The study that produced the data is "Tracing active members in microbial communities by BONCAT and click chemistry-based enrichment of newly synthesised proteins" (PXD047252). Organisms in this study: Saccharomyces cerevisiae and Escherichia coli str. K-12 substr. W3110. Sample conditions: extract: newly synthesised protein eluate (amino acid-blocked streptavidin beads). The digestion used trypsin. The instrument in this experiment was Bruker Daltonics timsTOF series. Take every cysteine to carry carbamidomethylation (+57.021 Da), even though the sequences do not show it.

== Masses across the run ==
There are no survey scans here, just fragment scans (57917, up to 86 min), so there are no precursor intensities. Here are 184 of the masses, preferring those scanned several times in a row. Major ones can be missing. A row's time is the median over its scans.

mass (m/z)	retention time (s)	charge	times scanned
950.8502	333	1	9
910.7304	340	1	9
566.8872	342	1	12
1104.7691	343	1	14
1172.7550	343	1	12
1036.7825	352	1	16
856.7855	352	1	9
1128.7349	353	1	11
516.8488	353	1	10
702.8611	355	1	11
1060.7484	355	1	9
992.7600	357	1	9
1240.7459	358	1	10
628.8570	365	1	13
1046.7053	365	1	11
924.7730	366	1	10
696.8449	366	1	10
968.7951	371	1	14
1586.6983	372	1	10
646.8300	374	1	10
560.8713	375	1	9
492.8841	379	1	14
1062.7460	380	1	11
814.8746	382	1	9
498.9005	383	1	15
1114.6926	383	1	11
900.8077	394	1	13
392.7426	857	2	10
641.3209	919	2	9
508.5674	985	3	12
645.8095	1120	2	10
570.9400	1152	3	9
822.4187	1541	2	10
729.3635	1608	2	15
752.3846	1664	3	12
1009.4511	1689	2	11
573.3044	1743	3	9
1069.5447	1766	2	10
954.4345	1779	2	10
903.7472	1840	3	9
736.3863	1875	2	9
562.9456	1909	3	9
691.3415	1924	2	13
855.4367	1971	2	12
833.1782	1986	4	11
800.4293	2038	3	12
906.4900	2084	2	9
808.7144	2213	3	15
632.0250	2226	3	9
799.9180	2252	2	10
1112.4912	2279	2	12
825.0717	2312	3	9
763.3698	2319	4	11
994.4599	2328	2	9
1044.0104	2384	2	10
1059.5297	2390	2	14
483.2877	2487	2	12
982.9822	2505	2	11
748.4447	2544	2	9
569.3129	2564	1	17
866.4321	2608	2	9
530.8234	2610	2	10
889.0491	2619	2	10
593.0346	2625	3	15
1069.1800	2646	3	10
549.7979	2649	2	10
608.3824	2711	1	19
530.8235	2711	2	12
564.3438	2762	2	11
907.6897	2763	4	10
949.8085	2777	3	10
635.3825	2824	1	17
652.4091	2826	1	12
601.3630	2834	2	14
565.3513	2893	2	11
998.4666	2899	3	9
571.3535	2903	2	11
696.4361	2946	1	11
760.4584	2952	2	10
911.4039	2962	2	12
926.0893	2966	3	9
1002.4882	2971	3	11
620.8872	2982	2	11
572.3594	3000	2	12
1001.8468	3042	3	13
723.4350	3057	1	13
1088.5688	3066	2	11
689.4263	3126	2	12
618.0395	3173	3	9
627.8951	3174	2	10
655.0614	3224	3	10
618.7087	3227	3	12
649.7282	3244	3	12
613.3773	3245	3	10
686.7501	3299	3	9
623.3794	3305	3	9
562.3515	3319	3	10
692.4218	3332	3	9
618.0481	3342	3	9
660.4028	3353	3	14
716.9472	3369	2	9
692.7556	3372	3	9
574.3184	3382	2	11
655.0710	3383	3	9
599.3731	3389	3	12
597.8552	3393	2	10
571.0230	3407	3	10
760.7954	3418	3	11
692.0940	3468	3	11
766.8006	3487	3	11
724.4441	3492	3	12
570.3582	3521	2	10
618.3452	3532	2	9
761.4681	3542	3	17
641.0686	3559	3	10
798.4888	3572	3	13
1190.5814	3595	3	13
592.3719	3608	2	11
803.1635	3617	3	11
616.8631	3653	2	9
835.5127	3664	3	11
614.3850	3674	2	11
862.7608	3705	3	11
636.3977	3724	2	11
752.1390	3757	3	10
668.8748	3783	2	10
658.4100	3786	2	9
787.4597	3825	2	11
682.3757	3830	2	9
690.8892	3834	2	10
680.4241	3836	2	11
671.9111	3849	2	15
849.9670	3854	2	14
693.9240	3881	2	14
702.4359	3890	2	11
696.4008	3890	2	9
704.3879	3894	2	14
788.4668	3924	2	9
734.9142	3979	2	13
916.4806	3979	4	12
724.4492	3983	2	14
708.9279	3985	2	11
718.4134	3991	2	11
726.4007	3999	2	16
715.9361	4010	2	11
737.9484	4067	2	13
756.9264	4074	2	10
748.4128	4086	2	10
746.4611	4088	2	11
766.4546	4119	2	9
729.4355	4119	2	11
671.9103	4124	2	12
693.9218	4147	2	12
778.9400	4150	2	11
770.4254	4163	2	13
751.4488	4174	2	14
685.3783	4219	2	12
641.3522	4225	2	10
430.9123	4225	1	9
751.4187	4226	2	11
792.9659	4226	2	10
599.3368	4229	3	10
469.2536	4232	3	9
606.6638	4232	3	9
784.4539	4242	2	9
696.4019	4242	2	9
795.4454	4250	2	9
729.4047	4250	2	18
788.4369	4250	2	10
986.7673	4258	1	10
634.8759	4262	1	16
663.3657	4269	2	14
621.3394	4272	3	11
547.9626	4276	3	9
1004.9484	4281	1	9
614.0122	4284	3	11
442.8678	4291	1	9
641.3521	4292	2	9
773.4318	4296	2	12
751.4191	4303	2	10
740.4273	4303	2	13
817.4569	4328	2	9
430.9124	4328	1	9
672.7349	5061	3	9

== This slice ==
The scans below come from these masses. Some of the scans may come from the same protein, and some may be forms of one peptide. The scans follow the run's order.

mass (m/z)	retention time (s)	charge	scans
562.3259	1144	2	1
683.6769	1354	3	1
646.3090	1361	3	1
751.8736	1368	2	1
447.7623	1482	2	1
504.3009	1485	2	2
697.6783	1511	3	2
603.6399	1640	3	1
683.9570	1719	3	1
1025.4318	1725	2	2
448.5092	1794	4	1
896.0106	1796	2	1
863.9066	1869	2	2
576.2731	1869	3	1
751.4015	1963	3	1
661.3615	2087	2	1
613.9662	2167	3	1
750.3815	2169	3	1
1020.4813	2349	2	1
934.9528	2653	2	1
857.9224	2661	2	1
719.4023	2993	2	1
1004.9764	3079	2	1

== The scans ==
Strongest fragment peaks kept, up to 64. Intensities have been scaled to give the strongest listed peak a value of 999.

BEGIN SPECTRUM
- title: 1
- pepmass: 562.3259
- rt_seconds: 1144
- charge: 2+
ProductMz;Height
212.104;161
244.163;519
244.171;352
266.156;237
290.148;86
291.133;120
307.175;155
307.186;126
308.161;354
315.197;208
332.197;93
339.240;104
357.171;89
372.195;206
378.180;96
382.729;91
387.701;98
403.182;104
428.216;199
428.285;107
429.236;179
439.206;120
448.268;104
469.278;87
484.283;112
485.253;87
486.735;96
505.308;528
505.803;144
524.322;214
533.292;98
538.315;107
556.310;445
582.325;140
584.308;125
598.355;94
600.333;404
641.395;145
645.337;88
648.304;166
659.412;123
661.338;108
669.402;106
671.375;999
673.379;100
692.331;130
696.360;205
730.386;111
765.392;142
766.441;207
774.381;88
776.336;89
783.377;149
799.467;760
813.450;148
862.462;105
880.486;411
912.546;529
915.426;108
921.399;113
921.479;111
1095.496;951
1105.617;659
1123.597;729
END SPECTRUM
Best hit: NPLKAGDIAPK, near certain
Protein: Putative peroxiredoxin bcp (bcp, P0AE54)
Identified fragments:
* 244.16 = y2
* 315.20 = y3
* 428.29 = y4
* 600.33 = y6
* 671.38 = y7
* 799.47 = y8
* 912.55 = y9
* 505.31 = y10²⁺
* 212.10 = b2
* 524.32 = b5
* 696.36 = b7
* 880.49 = b9
* 582.33 = y6-H2O
* 448.27 = y9-NH3²⁺
* 307.18 = b3-H2O
* 308.16 = b3-NH3
* 862.46 = b9-H2O
* 339.24 = PLK internal

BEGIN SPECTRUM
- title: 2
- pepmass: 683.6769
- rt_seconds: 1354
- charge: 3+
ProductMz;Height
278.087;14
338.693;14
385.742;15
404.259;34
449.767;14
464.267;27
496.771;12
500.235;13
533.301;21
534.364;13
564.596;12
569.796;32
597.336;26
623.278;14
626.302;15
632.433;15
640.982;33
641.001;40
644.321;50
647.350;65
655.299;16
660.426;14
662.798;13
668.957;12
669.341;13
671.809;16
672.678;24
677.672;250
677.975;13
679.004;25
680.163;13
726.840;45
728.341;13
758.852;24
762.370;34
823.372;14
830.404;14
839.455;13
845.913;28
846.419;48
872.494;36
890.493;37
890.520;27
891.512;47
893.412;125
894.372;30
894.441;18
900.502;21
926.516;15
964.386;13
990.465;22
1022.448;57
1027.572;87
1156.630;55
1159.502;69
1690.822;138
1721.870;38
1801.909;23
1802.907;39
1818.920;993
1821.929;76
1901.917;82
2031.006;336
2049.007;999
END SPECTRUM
Best hit: ETPLRPPVHEMDNETRK, near certain
Protein: GTP cyclohydrolase 1 (folE, P0A6T7)
Identified fragments:
* 404.26 = y3
* 533.30 = y4
* 647.35 = y5
* 762.37 = y6
* 893.41 = y7
* 1022.45 = y8
* 1159.50 = y9
* 726.84 = y12²⁺
* 1721.87 = y14
* 1818.92 = y15
* 597.34 = b5
* 890.52 = b8
* 1027.57 = b9
* 1156.63 = b10
* 644.32 = b11²⁺
* 758.85 = b13²⁺
* 823.37 = b14²⁺
* 1801.91 = y15-NH3
* 338.69 = b6-H2O²⁺
* 872.49 = b8-H2O
* 569.80 = b10-H2O²⁺
* 677.67 = p-H2O³⁺
* 2049.01 = p
* 1802.91 = y15-NH3 M+1

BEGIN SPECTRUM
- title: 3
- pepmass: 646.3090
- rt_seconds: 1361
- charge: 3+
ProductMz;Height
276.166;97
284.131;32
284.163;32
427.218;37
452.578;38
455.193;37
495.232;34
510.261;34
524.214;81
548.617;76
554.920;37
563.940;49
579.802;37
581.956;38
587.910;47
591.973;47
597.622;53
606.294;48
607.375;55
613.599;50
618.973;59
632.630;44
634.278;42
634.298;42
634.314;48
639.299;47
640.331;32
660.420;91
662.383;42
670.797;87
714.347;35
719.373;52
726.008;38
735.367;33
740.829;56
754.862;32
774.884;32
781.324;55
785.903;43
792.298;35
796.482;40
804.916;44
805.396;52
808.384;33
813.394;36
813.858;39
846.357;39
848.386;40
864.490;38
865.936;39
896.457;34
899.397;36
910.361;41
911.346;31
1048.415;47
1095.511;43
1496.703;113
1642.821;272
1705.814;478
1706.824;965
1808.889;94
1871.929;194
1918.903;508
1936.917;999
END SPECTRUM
Relative to scan 2, the neutral mass is about 112.10 Da lighter. Shifted by that mass, divided by the ion's charge: that scan's y7 to 781.32 (y6 here), y8 to 910.36 (y7 here), y12²⁺ to 670.80 (y11²⁺ here), y15 to 1706.82 (y14 here).
Best hit: ETPLRPPVHEM(ox)DNETR, near certain
Protein: GTP cyclohydrolase 1 (folE, P0A6T7)
Identified fragments:
* 276.17 = y2
* 634.28 = y5
* 781.32 = y6
* 910.36 = y7
* 524.21 = y8²⁺
* 670.80 = y11²⁺
* 1496.70 = y12
* 805.40 = y13²⁺
* 1706.82 = y14
* 846.36 = y7-CH4SO
* 1936.92 = p
* 660.42 = PLRPPV internal

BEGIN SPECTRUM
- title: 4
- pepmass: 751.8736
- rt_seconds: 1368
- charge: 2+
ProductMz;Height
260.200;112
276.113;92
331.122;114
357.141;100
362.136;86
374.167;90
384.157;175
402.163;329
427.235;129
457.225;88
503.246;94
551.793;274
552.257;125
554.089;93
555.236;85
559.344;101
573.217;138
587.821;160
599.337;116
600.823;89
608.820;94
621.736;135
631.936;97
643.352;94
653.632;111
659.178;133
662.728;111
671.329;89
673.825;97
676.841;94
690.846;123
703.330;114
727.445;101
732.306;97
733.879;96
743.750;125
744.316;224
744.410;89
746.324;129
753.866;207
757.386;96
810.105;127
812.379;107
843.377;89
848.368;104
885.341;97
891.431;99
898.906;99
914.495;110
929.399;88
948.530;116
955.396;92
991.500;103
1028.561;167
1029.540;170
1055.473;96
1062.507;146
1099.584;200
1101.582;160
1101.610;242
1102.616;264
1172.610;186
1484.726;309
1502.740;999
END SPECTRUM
Best hit: TGGDAPDQTTTIVRA, toss-up
Protein: Phosphate acetyltransferase (pta, P0A9M8), if the peptide is right
Identified fragments:
* 1101.58 = y10
* 1172.61 = y11
* 331.12 = b4
* 402.16 = b5
* 744.41 = y7-NH3
* 384.16 = b5-H2O
* 374.17 = a5
* 1502.74 = p

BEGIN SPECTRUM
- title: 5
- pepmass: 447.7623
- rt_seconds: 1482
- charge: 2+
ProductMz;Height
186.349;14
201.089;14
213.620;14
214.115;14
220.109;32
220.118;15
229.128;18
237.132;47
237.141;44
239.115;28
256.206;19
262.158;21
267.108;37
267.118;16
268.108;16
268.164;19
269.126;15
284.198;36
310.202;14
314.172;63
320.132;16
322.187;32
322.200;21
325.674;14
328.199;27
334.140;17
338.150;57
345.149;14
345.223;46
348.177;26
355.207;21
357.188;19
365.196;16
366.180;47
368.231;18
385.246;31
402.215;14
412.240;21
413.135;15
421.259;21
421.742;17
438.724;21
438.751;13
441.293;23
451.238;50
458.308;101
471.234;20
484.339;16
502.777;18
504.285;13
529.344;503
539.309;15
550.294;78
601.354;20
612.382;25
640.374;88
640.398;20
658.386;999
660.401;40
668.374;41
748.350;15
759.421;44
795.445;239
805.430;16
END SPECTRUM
Best hit: VHEALVAR, near certain
Protein: GTP cyclohydrolase 1 (folE, P0A6T7)
Identified fragments:
* 345.22 = y3
* 458.31 = y4
* 529.34 = y5
* 658.39 = y6
* 795.45 = y7
* 237.13 = b2
* 366.18 = b3
* 550.29 = b5
* 229.13 = y2-NH3
* 328.20 = y3-NH3
* 640.37 = y6-H2O
* 438.75 = p-H2O²⁺
* 201.09 = EA internal
* 239.12 = HE-CO internal
* 267.11 = HE internal
* 284.20 = ALV internal
* 314.17 = EAL internal

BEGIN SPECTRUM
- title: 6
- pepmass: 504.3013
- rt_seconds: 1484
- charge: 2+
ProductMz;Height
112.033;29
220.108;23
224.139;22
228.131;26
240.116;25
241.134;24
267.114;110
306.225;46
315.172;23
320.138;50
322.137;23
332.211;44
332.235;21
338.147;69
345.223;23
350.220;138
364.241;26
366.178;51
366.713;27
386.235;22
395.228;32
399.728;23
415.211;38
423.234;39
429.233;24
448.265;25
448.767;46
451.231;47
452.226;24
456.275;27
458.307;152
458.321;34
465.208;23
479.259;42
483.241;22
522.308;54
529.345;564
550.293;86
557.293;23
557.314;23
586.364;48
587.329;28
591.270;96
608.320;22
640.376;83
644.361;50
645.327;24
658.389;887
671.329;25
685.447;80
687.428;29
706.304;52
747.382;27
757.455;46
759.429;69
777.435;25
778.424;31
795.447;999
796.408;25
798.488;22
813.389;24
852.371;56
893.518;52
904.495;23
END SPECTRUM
Against scan 5, this peptide measures about 113.08 Da heavier. Recurring here: scan 5's y3, y4, y5, y6 and y7. Shifted by that mass: scan 5's b2 to 350.22 (b3 here), b3 to 479.26 (b4 here).
Best hit: LVHEALVAR, near certain
Protein: GTP cyclohydrolase 1 (folE, P0A6T7)
Identified fragments:
* 345.22 = y3
* 458.31 = y4
* 529.35 = y5
* 658.39 = y6
* 795.45 = y7
* 350.22 = b3
* 479.26 = b4
* 550.29 = b5
* 640.38 = y6-H2O
* 777.44 = y7-H2O
* 778.42 = y7-NH3
* 332.21 = b3-H2O
* 338.15 = HEA internal
* 366.18 = VHE internal
* 451.23 = HEAL internal

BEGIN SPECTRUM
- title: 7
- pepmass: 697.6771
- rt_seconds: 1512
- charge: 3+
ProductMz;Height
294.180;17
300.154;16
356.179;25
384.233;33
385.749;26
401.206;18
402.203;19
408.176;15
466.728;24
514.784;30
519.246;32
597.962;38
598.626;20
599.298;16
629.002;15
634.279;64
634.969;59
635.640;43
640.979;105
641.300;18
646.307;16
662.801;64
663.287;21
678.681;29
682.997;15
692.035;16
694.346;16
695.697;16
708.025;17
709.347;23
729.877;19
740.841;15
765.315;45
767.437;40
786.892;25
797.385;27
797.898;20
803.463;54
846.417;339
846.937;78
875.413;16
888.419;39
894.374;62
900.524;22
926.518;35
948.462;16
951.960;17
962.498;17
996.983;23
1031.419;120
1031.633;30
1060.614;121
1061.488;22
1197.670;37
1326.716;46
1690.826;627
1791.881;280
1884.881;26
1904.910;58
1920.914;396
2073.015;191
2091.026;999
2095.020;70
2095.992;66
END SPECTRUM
Best hit: GLETPLRPPVHEMDNETR, near certain
Protein: GTP cyclohydrolase 1 (folE, P0A6T7)
Identified fragments:
* 519.25 = y4
* 634.28 = y5
* 765.32 = y6
* 894.37 = y7
* 1031.42 = y8
* 662.80 = y11²⁺
* 740.84 = y12²⁺
* 797.39 = y13²⁺
* 1690.83 = y14
* 1791.88 = y15
* 597.96 = y15³⁺
* 1920.91 = y16
* 640.98 = y16³⁺
* 300.15 = b3
* 401.21 = b4
* 767.44 = b7
* 1060.61 = b10
* 1197.67 = b11
* 1326.72 = b12
* 786.89 = b14²⁺
* 951.96 = y16-H2O²⁺
* 2091.03 = p
* 294.18 = PPV internal

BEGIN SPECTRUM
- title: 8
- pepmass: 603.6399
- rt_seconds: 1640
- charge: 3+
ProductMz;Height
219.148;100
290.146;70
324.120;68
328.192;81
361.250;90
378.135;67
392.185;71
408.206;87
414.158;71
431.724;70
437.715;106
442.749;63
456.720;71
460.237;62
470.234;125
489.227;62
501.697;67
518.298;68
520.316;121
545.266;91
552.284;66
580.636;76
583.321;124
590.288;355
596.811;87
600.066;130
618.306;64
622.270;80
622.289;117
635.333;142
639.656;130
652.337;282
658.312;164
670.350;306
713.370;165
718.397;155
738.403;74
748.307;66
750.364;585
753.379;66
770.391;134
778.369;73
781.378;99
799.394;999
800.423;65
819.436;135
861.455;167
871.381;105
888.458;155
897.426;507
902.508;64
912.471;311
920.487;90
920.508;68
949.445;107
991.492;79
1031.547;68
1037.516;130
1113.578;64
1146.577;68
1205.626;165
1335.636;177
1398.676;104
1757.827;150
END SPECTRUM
Best hit: TRPDLSEIFDDSSKAK, near certain
Protein: Phosphate acetyltransferase (pta, P0A9M8)
Identified fragments:
* 520.32 = y5
* 635.33 = y6
* 750.36 = y7
* 897.43 = y8
* 470.23 = b4
* 583.32 = b5
* 670.35 = b6
* 799.39 = b7
* 912.47 = b8
* 618.31 = y6-NH3
* 652.34 = b6-H2O
* 781.38 = b7-H2O

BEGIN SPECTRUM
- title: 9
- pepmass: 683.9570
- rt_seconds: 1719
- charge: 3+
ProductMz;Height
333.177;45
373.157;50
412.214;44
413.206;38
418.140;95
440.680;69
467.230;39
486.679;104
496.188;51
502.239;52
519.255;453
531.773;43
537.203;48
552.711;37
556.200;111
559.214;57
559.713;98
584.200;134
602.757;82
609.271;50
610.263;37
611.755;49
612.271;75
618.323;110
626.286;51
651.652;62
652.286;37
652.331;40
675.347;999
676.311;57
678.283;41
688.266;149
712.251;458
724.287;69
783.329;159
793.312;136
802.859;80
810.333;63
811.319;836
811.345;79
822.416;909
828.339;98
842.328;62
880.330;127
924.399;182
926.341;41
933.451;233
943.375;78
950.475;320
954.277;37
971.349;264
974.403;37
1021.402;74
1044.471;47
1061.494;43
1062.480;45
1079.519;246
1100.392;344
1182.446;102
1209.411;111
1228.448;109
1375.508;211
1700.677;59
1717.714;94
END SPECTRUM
Best hit: SDEDHQVCEQFGVWGEK, near certain
Protein: Putative peroxiredoxin bcp (bcp, P0AE54)
Identified fragments:
* 333.18 = y3
* 519.26 = y4
* 618.32 = y5
* 675.35 = y6
* 822.42 = y7
* 950.48 = y8
* 1079.52 = y9
* 924.40 = y15²⁺
* 584.20 = b5
* 712.25 = b6
* 811.32 = b7
* 971.35 = b8
* 1100.39 = b9
* 1228.45 = b10
* 1375.51 = b11
* 688.27 = b11²⁺
* 1717.71 = b14
* 502.24 = y4-NH3
* 933.45 = y8-NH3
* 467.23 = y8-NH3²⁺
* 1061.49 = y9-H2O
* 1062.48 = y9-NH3
* 611.76 = y10-NH3²⁺
* 793.31 = b7-H2O
* 1700.68 = b14-NH3
* 943.38 = b16-H2O²⁺
* 556.20 = a5
* 783.33 = a7
* 678.28 = p-NH3³⁺
* 418.14 = CEQ internal

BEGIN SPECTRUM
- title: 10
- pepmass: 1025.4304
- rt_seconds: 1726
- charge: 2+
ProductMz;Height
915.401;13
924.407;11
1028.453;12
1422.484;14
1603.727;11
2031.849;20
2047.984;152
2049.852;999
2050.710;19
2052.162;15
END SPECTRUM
Best hit: SDEDHQVCEQFGVWGEK, toss-up
Protein: Putative peroxiredoxin bcp (bcp, P0AE54), if the peptide is right
Identified fragments:
* 1603.73 = y13
* 924.41 = y15²⁺
* 915.40 = y15-H2O²⁺
* 2049.85 = p

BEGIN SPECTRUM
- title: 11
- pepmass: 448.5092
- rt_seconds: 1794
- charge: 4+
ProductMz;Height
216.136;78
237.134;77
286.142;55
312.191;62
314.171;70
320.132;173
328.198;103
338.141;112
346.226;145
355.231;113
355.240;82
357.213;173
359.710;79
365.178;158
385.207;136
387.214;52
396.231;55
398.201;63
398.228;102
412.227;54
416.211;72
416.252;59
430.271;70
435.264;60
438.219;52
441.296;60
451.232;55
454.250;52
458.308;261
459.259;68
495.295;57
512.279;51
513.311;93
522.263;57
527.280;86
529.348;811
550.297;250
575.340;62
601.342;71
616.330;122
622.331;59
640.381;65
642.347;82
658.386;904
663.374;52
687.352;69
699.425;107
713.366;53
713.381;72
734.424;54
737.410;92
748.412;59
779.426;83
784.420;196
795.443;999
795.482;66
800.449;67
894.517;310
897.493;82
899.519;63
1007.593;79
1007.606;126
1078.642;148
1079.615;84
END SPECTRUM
Compared with scan 6, this peptide measures about 783.42 Da heavier. The peaks in common include that scan's y4, y5, y6 and y7.
Best hit: PSLSKEAALVHEALVAR, near certain
Protein: GTP cyclohydrolase 1 (folE, P0A6T7)
Identified fragments:
* 458.31 = y4
* 529.35 = y5
* 658.39 = y6
* 795.44 = y7
* 398.23 = y7²⁺
* 894.52 = y8
* 1007.59 = y9
* 1078.64 = y10
* 575.34 = y11²⁺
* 385.21 = b4
* 513.31 = b5
* 642.35 = b6
* 713.38 = b7
* 784.42 = b8
* 897.49 = b9
* 328.20 = y3-NH3
* 640.38 = y6-H2O
* 495.30 = b5-H2O
* 800.45 = b16-NH3²⁺
* 357.21 = a4
* 216.14 = SK internal
* 237.13 = VH internal
* 314.17 = EAL internal
* 355.23 = AALV internal
* 416.21 = SKEA internal
* 416.25 = SLSK internal
* 451.23 = HEAL internal

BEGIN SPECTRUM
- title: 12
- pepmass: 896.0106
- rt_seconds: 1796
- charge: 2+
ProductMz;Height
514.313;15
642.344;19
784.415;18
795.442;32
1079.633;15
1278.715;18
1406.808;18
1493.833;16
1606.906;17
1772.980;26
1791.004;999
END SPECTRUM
Same neutral mass as scan 11, at another charge and at about the same time. Recurring here: that scan's b6, b8 and y7.
Best hit: PSLSKEAALVHEALVAR, very likely
Protein: GTP cyclohydrolase 1 (folE, P0A6T7)
Identified fragments:
* 795.44 = y7
* 1278.72 = y12
* 1406.81 = y13
* 1493.83 = y14
* 1606.91 = y15
* 642.34 = b6
* 784.42 = b8
* 1791.00 = p

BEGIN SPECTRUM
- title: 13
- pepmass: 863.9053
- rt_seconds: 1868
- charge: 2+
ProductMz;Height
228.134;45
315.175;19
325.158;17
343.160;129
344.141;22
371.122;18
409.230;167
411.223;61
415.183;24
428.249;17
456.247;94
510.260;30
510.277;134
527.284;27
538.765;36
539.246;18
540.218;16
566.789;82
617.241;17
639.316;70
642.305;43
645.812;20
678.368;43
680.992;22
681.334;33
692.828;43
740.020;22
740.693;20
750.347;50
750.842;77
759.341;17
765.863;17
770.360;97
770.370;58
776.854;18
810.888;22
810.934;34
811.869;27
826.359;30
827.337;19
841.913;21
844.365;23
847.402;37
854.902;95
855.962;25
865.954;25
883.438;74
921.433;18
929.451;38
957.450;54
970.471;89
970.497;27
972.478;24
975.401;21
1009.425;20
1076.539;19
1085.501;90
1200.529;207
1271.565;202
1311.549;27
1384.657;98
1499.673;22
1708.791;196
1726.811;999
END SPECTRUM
Best hit: NLDLADDSLMETPHR, near certain
Protein: GTP cyclohydrolase 1 (folE, P0A6T7)
Identified fragments:
* 409.23 = y3
* 510.28 = y4
* 639.32 = y5
* 770.36 = y6
* 883.44 = y7
* 970.47 = y8
* 1085.50 = y9
* 1200.53 = y10
* 1271.57 = y11
* 1384.66 = y12
* 692.83 = y12²⁺
* 1499.67 = y13
* 750.35 = y13²⁺
* 228.13 = b2
* 343.16 = b3
* 456.25 = b4
* 527.28 = b5
* 642.31 = b6
* 844.37 = b8
* 957.45 = b9
* 776.85 = b14²⁺
* 826.36 = b8-H2O
* 827.34 = b8-NH3
* 428.25 = a4
* 929.45 = a9
* 854.90 = p-H2O²⁺
* 1726.81 = p
* 415.18 = DLAD internal
* 750.84 = y13²⁺ M+1

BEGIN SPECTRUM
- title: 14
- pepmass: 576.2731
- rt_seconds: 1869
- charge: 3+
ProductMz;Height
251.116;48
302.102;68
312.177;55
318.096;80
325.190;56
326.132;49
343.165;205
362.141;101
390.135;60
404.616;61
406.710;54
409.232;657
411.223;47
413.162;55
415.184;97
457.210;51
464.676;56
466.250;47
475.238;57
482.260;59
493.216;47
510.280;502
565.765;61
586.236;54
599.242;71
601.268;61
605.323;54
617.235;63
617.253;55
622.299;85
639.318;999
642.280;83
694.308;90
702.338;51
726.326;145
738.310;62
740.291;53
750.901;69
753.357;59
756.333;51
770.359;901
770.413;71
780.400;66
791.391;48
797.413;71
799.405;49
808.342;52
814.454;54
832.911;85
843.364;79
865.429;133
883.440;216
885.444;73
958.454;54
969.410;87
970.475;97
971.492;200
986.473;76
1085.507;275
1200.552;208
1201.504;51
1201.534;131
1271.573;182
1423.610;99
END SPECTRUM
Same neutral mass as scan 13, in a different charge state and at about the same time. Shared peaks include scan 13's y4, y5, y6, y7, y8, y9, y10 and y11.
Best hit: NLDLADDSLMETPHR, near certain
Protein: GTP cyclohydrolase 1 (folE, P0A6T7)
Identified fragments:
* 312.18 = y2
* 409.23 = y3
* 510.28 = y4
* 639.32 = y5
* 770.36 = y6
* 883.44 = y7
* 970.48 = y8
* 1085.51 = y9
* 1200.55 = y10
* 1271.57 = y11
* 343.17 = b3
* 622.30 = y5-NH3
* 865.43 = y7-H2O
* 326.13 = b3-NH3
* 318.10 = DDS internal
* 362.14 = MET internal
* 415.18 = DLAD internal

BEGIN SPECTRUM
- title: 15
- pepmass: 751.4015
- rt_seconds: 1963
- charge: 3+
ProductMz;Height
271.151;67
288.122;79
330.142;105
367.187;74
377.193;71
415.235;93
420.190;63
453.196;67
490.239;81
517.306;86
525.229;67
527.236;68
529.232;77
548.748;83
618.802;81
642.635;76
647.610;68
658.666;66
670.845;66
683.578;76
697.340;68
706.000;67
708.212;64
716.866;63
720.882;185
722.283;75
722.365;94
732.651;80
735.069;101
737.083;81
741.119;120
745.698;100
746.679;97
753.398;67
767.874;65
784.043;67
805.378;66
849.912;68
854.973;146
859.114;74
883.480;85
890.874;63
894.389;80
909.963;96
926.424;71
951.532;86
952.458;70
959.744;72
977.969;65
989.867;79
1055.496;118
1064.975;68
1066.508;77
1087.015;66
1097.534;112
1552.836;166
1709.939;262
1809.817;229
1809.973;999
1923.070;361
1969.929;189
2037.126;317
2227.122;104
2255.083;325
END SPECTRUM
Best hit: NTNITGVIVNKLNAPVDEQGR, very likely
Protein: Phosphate acetyltransferase (pta, P0A9M8)
Identified fragments:
* 670.85 = y12²⁺
* 1552.84 = y14
* 854.97 = y16²⁺
* 1809.97 = y17
* 1923.07 = y18
* 2037.13 = y19
* 330.14 = b3
* 527.24 = b5-NH3

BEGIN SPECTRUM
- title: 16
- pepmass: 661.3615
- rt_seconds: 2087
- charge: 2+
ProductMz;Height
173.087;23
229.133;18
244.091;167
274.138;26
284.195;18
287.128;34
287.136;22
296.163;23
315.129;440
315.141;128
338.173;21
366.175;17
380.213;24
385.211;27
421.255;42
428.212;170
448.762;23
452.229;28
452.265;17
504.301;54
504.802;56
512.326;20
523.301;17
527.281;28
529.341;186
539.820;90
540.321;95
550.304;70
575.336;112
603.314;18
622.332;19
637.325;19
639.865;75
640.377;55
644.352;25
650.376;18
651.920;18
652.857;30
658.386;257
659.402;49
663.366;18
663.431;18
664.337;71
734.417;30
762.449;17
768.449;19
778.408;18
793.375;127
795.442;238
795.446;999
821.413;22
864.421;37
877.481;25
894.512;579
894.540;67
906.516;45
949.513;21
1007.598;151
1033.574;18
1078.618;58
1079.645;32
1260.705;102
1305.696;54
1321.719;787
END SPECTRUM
Against scan 6, the neutral mass is about 314.12 Da heavier. Recurring here: scan 6's y5, y6 and y7. Moved by the same mass: that scan's b3 to 664.34 (b6 here), b4 to 793.38 (b7 here), b5 to 864.42 (b8 here).
Best hit: (carb)-EAALVHEALVAR, very likely
Protein: GTP cyclohydrolase 1 (folE, P0A6T7)
Identified fragments:
* 529.34 = y5
* 658.39 = y6
* 795.45 = y7
* 894.51 = y8
* 1007.60 = y9
* 504.30 = y9²⁺
* 1078.62 = y10
* 539.82 = y10²⁺
* 575.34 = y11²⁺
* 244.09 = b2
* 315.13 = b3
* 428.21 = b4
* 527.28 = b5
* 664.34 = b6
* 793.38 = b7
* 864.42 = b8
* 229.13 = y2-NH3
* 640.38 = y6-H2O
* 778.41 = y7-NH3
* 877.48 = y8-NH3
* 287.14 = a3
* 652.86 = p-NH3²⁺
* 1321.72 = p
* 284.20 = ALV internal
* 366.18 = VHE internal
* 421.26 = ALVH internal
* 504.80 = y9²⁺ M+1
* 540.32 = y10²⁺ M+1

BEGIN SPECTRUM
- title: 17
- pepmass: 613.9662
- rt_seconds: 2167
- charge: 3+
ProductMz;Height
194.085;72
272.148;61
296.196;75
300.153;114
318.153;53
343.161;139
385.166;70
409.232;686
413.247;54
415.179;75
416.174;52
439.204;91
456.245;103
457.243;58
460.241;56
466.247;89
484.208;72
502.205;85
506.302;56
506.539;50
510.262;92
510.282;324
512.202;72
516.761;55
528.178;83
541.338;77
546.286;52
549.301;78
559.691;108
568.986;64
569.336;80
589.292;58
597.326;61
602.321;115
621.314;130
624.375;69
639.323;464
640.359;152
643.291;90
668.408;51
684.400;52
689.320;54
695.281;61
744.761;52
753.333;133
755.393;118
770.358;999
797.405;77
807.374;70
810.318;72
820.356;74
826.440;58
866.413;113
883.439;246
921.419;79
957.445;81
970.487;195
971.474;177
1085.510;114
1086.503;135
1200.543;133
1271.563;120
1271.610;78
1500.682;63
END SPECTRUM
Compared with scan 14, the neutral mass is about 113.08 Da heavier. Recurring here: scan 14's y4, y5, y6, y7, y8, y9, y10 and y11. Moved by the same mass: that scan's b3 to 456.25 (b4 here).
Best hit: LNLDLADDSLMETPHR, near certain
Protein: GTP cyclohydrolase 1 (folE, P0A6T7)
Identified fragments:
* 409.23 = y3
* 510.28 = y4
* 639.32 = y5
* 770.36 = y6
* 883.44 = y7
* 970.49 = y8
* 1085.51 = y9
* 1200.54 = y10
* 1271.56 = y11
* 456.25 = b4
* 569.34 = b5
* 640.36 = b6
* 755.39 = b7
* 957.45 = b9
* 621.31 = y5-H2O
* 753.33 = y6-NH3
* 866.41 = y7-NH3
* 541.34 = a5
* 343.16 = NLD internal

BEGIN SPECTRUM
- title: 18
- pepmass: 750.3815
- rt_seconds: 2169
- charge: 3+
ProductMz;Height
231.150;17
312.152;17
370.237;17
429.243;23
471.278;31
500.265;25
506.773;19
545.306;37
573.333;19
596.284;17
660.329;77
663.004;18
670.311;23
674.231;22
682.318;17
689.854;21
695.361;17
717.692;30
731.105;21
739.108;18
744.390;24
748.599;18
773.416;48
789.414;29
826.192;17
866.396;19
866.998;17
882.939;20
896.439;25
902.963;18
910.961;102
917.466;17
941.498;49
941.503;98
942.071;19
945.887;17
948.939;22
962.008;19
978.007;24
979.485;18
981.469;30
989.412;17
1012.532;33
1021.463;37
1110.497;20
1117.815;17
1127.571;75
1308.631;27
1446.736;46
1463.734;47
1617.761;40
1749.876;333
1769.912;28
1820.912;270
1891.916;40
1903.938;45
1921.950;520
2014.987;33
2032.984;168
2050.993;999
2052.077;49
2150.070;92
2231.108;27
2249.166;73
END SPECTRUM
Best hit: VVETAGDISHLDAPALDELQR, near certain
Protein: Probable phosphoglycerate mutase GpmB (gpmB, P0A7A3)
Identified fragments:
* 545.31 = y4
* 660.33 = y5
* 773.42 = y6
* 941.50 = y8
* 1012.53 = y9
* 506.77 = y9²⁺
* 1127.57 = y10
* 789.41 = y14²⁺
* 1749.88 = y16
* 1820.91 = y17
* 910.96 = y17²⁺
* 1921.95 = y18
* 2050.99 = y19
* 2150.07 = y20
* 500.27 = b5
* 1308.63 = b13
* 1446.74 = y13-H2O
* 1903.94 = y18-H2O
* 2032.98 = y19-H2O
* 744.39 = p-H2O³⁺

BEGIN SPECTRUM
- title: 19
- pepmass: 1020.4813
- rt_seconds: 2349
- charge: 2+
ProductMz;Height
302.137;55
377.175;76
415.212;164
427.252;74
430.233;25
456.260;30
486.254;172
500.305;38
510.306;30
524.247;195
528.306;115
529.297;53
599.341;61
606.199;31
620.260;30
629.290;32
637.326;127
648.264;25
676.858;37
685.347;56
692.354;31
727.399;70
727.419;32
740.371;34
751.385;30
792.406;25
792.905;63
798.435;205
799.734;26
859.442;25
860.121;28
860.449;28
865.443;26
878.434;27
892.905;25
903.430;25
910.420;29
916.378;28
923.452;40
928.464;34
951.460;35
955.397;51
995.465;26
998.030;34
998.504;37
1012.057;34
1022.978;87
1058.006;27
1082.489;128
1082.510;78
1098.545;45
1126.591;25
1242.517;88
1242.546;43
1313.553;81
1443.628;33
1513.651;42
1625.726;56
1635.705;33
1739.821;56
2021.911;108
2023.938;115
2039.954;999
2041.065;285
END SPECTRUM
Best hit: TAEIIAQACGCDIIFDSR, near certain
Protein: Probable phosphoglycerate mutase GpmB (gpmB, P0A7A3)
Identified fragments:
* 377.18 = y3
* 524.25 = y4
* 637.33 = y5
* 865.44 = y7
* 1082.49 = y9
* 1242.52 = y10
* 1313.55 = y11
* 1625.73 = y14
* 302.14 = b3
* 415.21 = b4
* 528.31 = b5
* 599.34 = b6
* 727.40 = b7
* 798.44 = b8
* 500.31 = a5
* 2039.95 = p
* 427.25 = AEII internal

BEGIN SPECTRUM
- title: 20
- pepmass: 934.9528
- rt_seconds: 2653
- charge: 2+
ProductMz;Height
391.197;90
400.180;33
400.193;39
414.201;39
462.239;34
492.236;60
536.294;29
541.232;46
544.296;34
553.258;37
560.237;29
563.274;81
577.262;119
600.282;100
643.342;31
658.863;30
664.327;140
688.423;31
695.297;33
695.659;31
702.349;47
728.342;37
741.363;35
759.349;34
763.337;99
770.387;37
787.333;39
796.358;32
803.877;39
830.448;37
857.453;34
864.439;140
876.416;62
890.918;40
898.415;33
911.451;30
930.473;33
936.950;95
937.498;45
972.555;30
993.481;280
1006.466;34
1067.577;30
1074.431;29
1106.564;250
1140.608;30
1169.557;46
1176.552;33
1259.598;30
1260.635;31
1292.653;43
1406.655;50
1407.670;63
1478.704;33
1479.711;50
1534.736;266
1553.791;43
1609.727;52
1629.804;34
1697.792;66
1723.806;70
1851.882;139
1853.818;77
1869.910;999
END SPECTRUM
Best hit: YINADWIESLTATSER, near certain
Protein: Phosphate acetyltransferase (pta, P0A9M8)
Identified fragments:
* 492.24 = y4
* 563.27 = y5
* 664.33 = y6
* 864.44 = y8
* 993.48 = y9
* 1106.56 = y10
* 1292.65 = y11
* 1407.67 = y12
* 391.20 = b3
* 462.24 = b4
* 577.26 = b5
* 763.34 = b6
* 876.42 = b7
* 1478.70 = b13
* 560.24 = b5-NH3
* 1479.71 = b13 M+1

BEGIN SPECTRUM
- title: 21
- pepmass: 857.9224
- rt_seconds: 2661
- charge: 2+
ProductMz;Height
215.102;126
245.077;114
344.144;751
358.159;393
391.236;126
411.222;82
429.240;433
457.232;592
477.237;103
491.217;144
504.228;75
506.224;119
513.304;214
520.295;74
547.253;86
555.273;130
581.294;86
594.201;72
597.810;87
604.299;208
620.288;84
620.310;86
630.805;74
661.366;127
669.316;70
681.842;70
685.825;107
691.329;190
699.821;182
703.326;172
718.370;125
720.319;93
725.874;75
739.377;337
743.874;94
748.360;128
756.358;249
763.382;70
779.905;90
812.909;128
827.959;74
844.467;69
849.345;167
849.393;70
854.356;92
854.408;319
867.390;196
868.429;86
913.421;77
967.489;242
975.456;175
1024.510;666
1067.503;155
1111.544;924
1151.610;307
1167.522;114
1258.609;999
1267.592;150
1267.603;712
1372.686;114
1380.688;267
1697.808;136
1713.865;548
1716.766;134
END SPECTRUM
Best hit: VDEIFSGLDYANFPK, near certain
Protein: GTP cyclohydrolase 1 (folE, P0A6T7)
Identified fragments:
* 391.24 = y3
* 739.38 = y6
* 854.41 = y7
* 967.49 = y8
* 1024.51 = y9
* 1111.54 = y10
* 1258.61 = y11
* 215.10 = b2
* 344.14 = b3
* 457.23 = b4
* 604.30 = b5
* 691.33 = b6
* 748.36 = b7
* 245.08 = DE internal
* 358.16 = DEI internal
* 477.24 = EIFS internal

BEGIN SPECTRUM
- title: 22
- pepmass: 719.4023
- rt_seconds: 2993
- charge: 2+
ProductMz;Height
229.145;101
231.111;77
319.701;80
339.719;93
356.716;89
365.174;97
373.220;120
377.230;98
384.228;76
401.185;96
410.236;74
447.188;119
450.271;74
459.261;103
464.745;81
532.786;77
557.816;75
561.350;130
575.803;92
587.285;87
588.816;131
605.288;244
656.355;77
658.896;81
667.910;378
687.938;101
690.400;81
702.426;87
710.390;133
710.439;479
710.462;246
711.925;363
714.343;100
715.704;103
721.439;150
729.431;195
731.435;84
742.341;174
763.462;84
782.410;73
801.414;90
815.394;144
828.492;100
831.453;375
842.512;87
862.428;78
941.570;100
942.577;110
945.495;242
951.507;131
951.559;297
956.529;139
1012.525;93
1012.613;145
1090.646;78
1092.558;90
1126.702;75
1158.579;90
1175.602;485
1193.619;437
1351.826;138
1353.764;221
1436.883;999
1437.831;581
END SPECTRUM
Best hit: FAEKELLNFTLL, near certain
Protein: Putative peroxiredoxin bcp (bcp, P0AE54)
Identified fragments:
* 1090.65 = y9
* 605.29 = b5
* 831.45 = b7
* 945.50 = b8
* 1092.56 = b9
* 1193.62 = b10
* 587.29 = b5-H2O
* 464.75 = b8-NH3²⁺
* 1175.60 = b10-H2O
* 710.39 = p-H2O²⁺

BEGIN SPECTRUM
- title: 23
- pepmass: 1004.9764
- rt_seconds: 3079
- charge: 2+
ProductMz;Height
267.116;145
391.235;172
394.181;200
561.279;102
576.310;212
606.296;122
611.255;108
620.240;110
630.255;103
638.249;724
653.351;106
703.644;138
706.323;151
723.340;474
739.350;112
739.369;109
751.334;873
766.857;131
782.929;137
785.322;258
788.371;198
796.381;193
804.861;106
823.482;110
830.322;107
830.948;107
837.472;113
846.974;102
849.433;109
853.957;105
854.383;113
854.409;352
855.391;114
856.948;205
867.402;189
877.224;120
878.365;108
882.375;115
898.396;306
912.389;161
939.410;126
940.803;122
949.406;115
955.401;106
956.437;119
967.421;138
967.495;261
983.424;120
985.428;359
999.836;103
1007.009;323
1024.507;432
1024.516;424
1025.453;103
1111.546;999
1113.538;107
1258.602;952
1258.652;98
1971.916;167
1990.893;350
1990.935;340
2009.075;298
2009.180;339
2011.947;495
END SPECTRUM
Relative to scan 21, this peptide measures about 294.11 Da heavier. Recurring here: scan 21's y3, y6, y7, y8, y9, y10 and y11. Shifted by that mass: scan 21's b3 to 638.25 (b5 here), b4 to 751.33 (b6 here), b5 to 898.40 (b7 here), b6 to 985.43 (b8 here).
Best hit: MYVDEIFSGLDYANFPK, very likely
Protein: GTP cyclohydrolase 1 (folE, P0A6T7)
Identified fragments:
* 391.24 = y3
* 576.31 = y5
* 739.37 = y6
* 854.41 = y7
* 967.50 = y8
* 1024.51 = y9
* 1111.55 = y10
* 1258.60 = y11
* 394.18 = b3
* 638.25 = b5
* 751.33 = b6
* 898.40 = b7
* 985.43 = b8
* 620.24 = b5-H2O
* 967.42 = b8-H2O
* 267.12 = a2
* 723.34 = a6

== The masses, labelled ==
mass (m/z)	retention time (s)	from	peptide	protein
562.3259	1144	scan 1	NPLKAGDIAPK	bcp
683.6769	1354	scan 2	ETPLRPPVHEMDNETRK	folE
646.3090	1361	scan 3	ETPLRPPVHEM(ox)DNETR	folE
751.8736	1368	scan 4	TGGDAPDQTTTIVRA (uncertain)	pta, if the peptide is right
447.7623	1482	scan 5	VHEALVAR	folE
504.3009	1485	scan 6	LVHEALVAR	folE
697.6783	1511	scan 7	GLETPLRPPVHEMDNETR	folE
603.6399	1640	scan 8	TRPDLSEIFDDSSKAK	pta
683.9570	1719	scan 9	SDEDHQVCEQFGVWGEK	bcp
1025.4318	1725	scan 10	SDEDHQVCEQFGVWGEK (uncertain)	bcp, if the peptide is right
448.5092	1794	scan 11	PSLSKEAALVHEALVAR	folE
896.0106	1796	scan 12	PSLSKEAALVHEALVAR	folE
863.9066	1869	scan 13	NLDLADDSLMETPHR	folE
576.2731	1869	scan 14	NLDLADDSLMETPHR	folE
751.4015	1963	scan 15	NTNITGVIVNKLNAPVDEQGR	pta
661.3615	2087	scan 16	(carb)-EAALVHEALVAR	folE
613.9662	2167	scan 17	LNLDLADDSLMETPHR	folE
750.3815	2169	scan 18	VVETAGDISHLDAPALDELQR	gpmB
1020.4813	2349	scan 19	TAEIIAQACGCDIIFDSR	gpmB
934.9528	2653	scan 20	YINADWIESLTATSER	pta
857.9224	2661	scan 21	VDEIFSGLDYANFPK	folE
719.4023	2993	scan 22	FAEKELLNFTLL	bcp
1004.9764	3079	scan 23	MYVDEIFSGLDYANFPK	folE

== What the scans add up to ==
- Scans 1, 9 and 22: 3 peptides of Putative peroxiredoxin bcp (bcp, P0AE54). These scans cover residues 2-12 and 81-109 of its 156 residues. Scan 10 may belong here too.
- Scans 2, 3, 5, 6, 7, 11, 12, 13, 14, 16, 17, 21 and 23: 11 peptides of GTP cyclohydrolase 1 (folE, P0A6T7). These scans cover residues 2-37, 51-66 and 70-86 of its 222 residues.
- Scans 8, 15 and 20: 3 peptides of Phosphate acetyltransferase (pta, P0A9M8). These scans cover residues 164-200 and 368-383 of its 714 residues. Scan 4 may belong here too.
- Scans 18 and 19: 2 peptides of Probable phosphoglycerate mutase GpmB (gpmB, P0A7A3). These scans cover residues 62-79 and 195-215 of its 215 residues.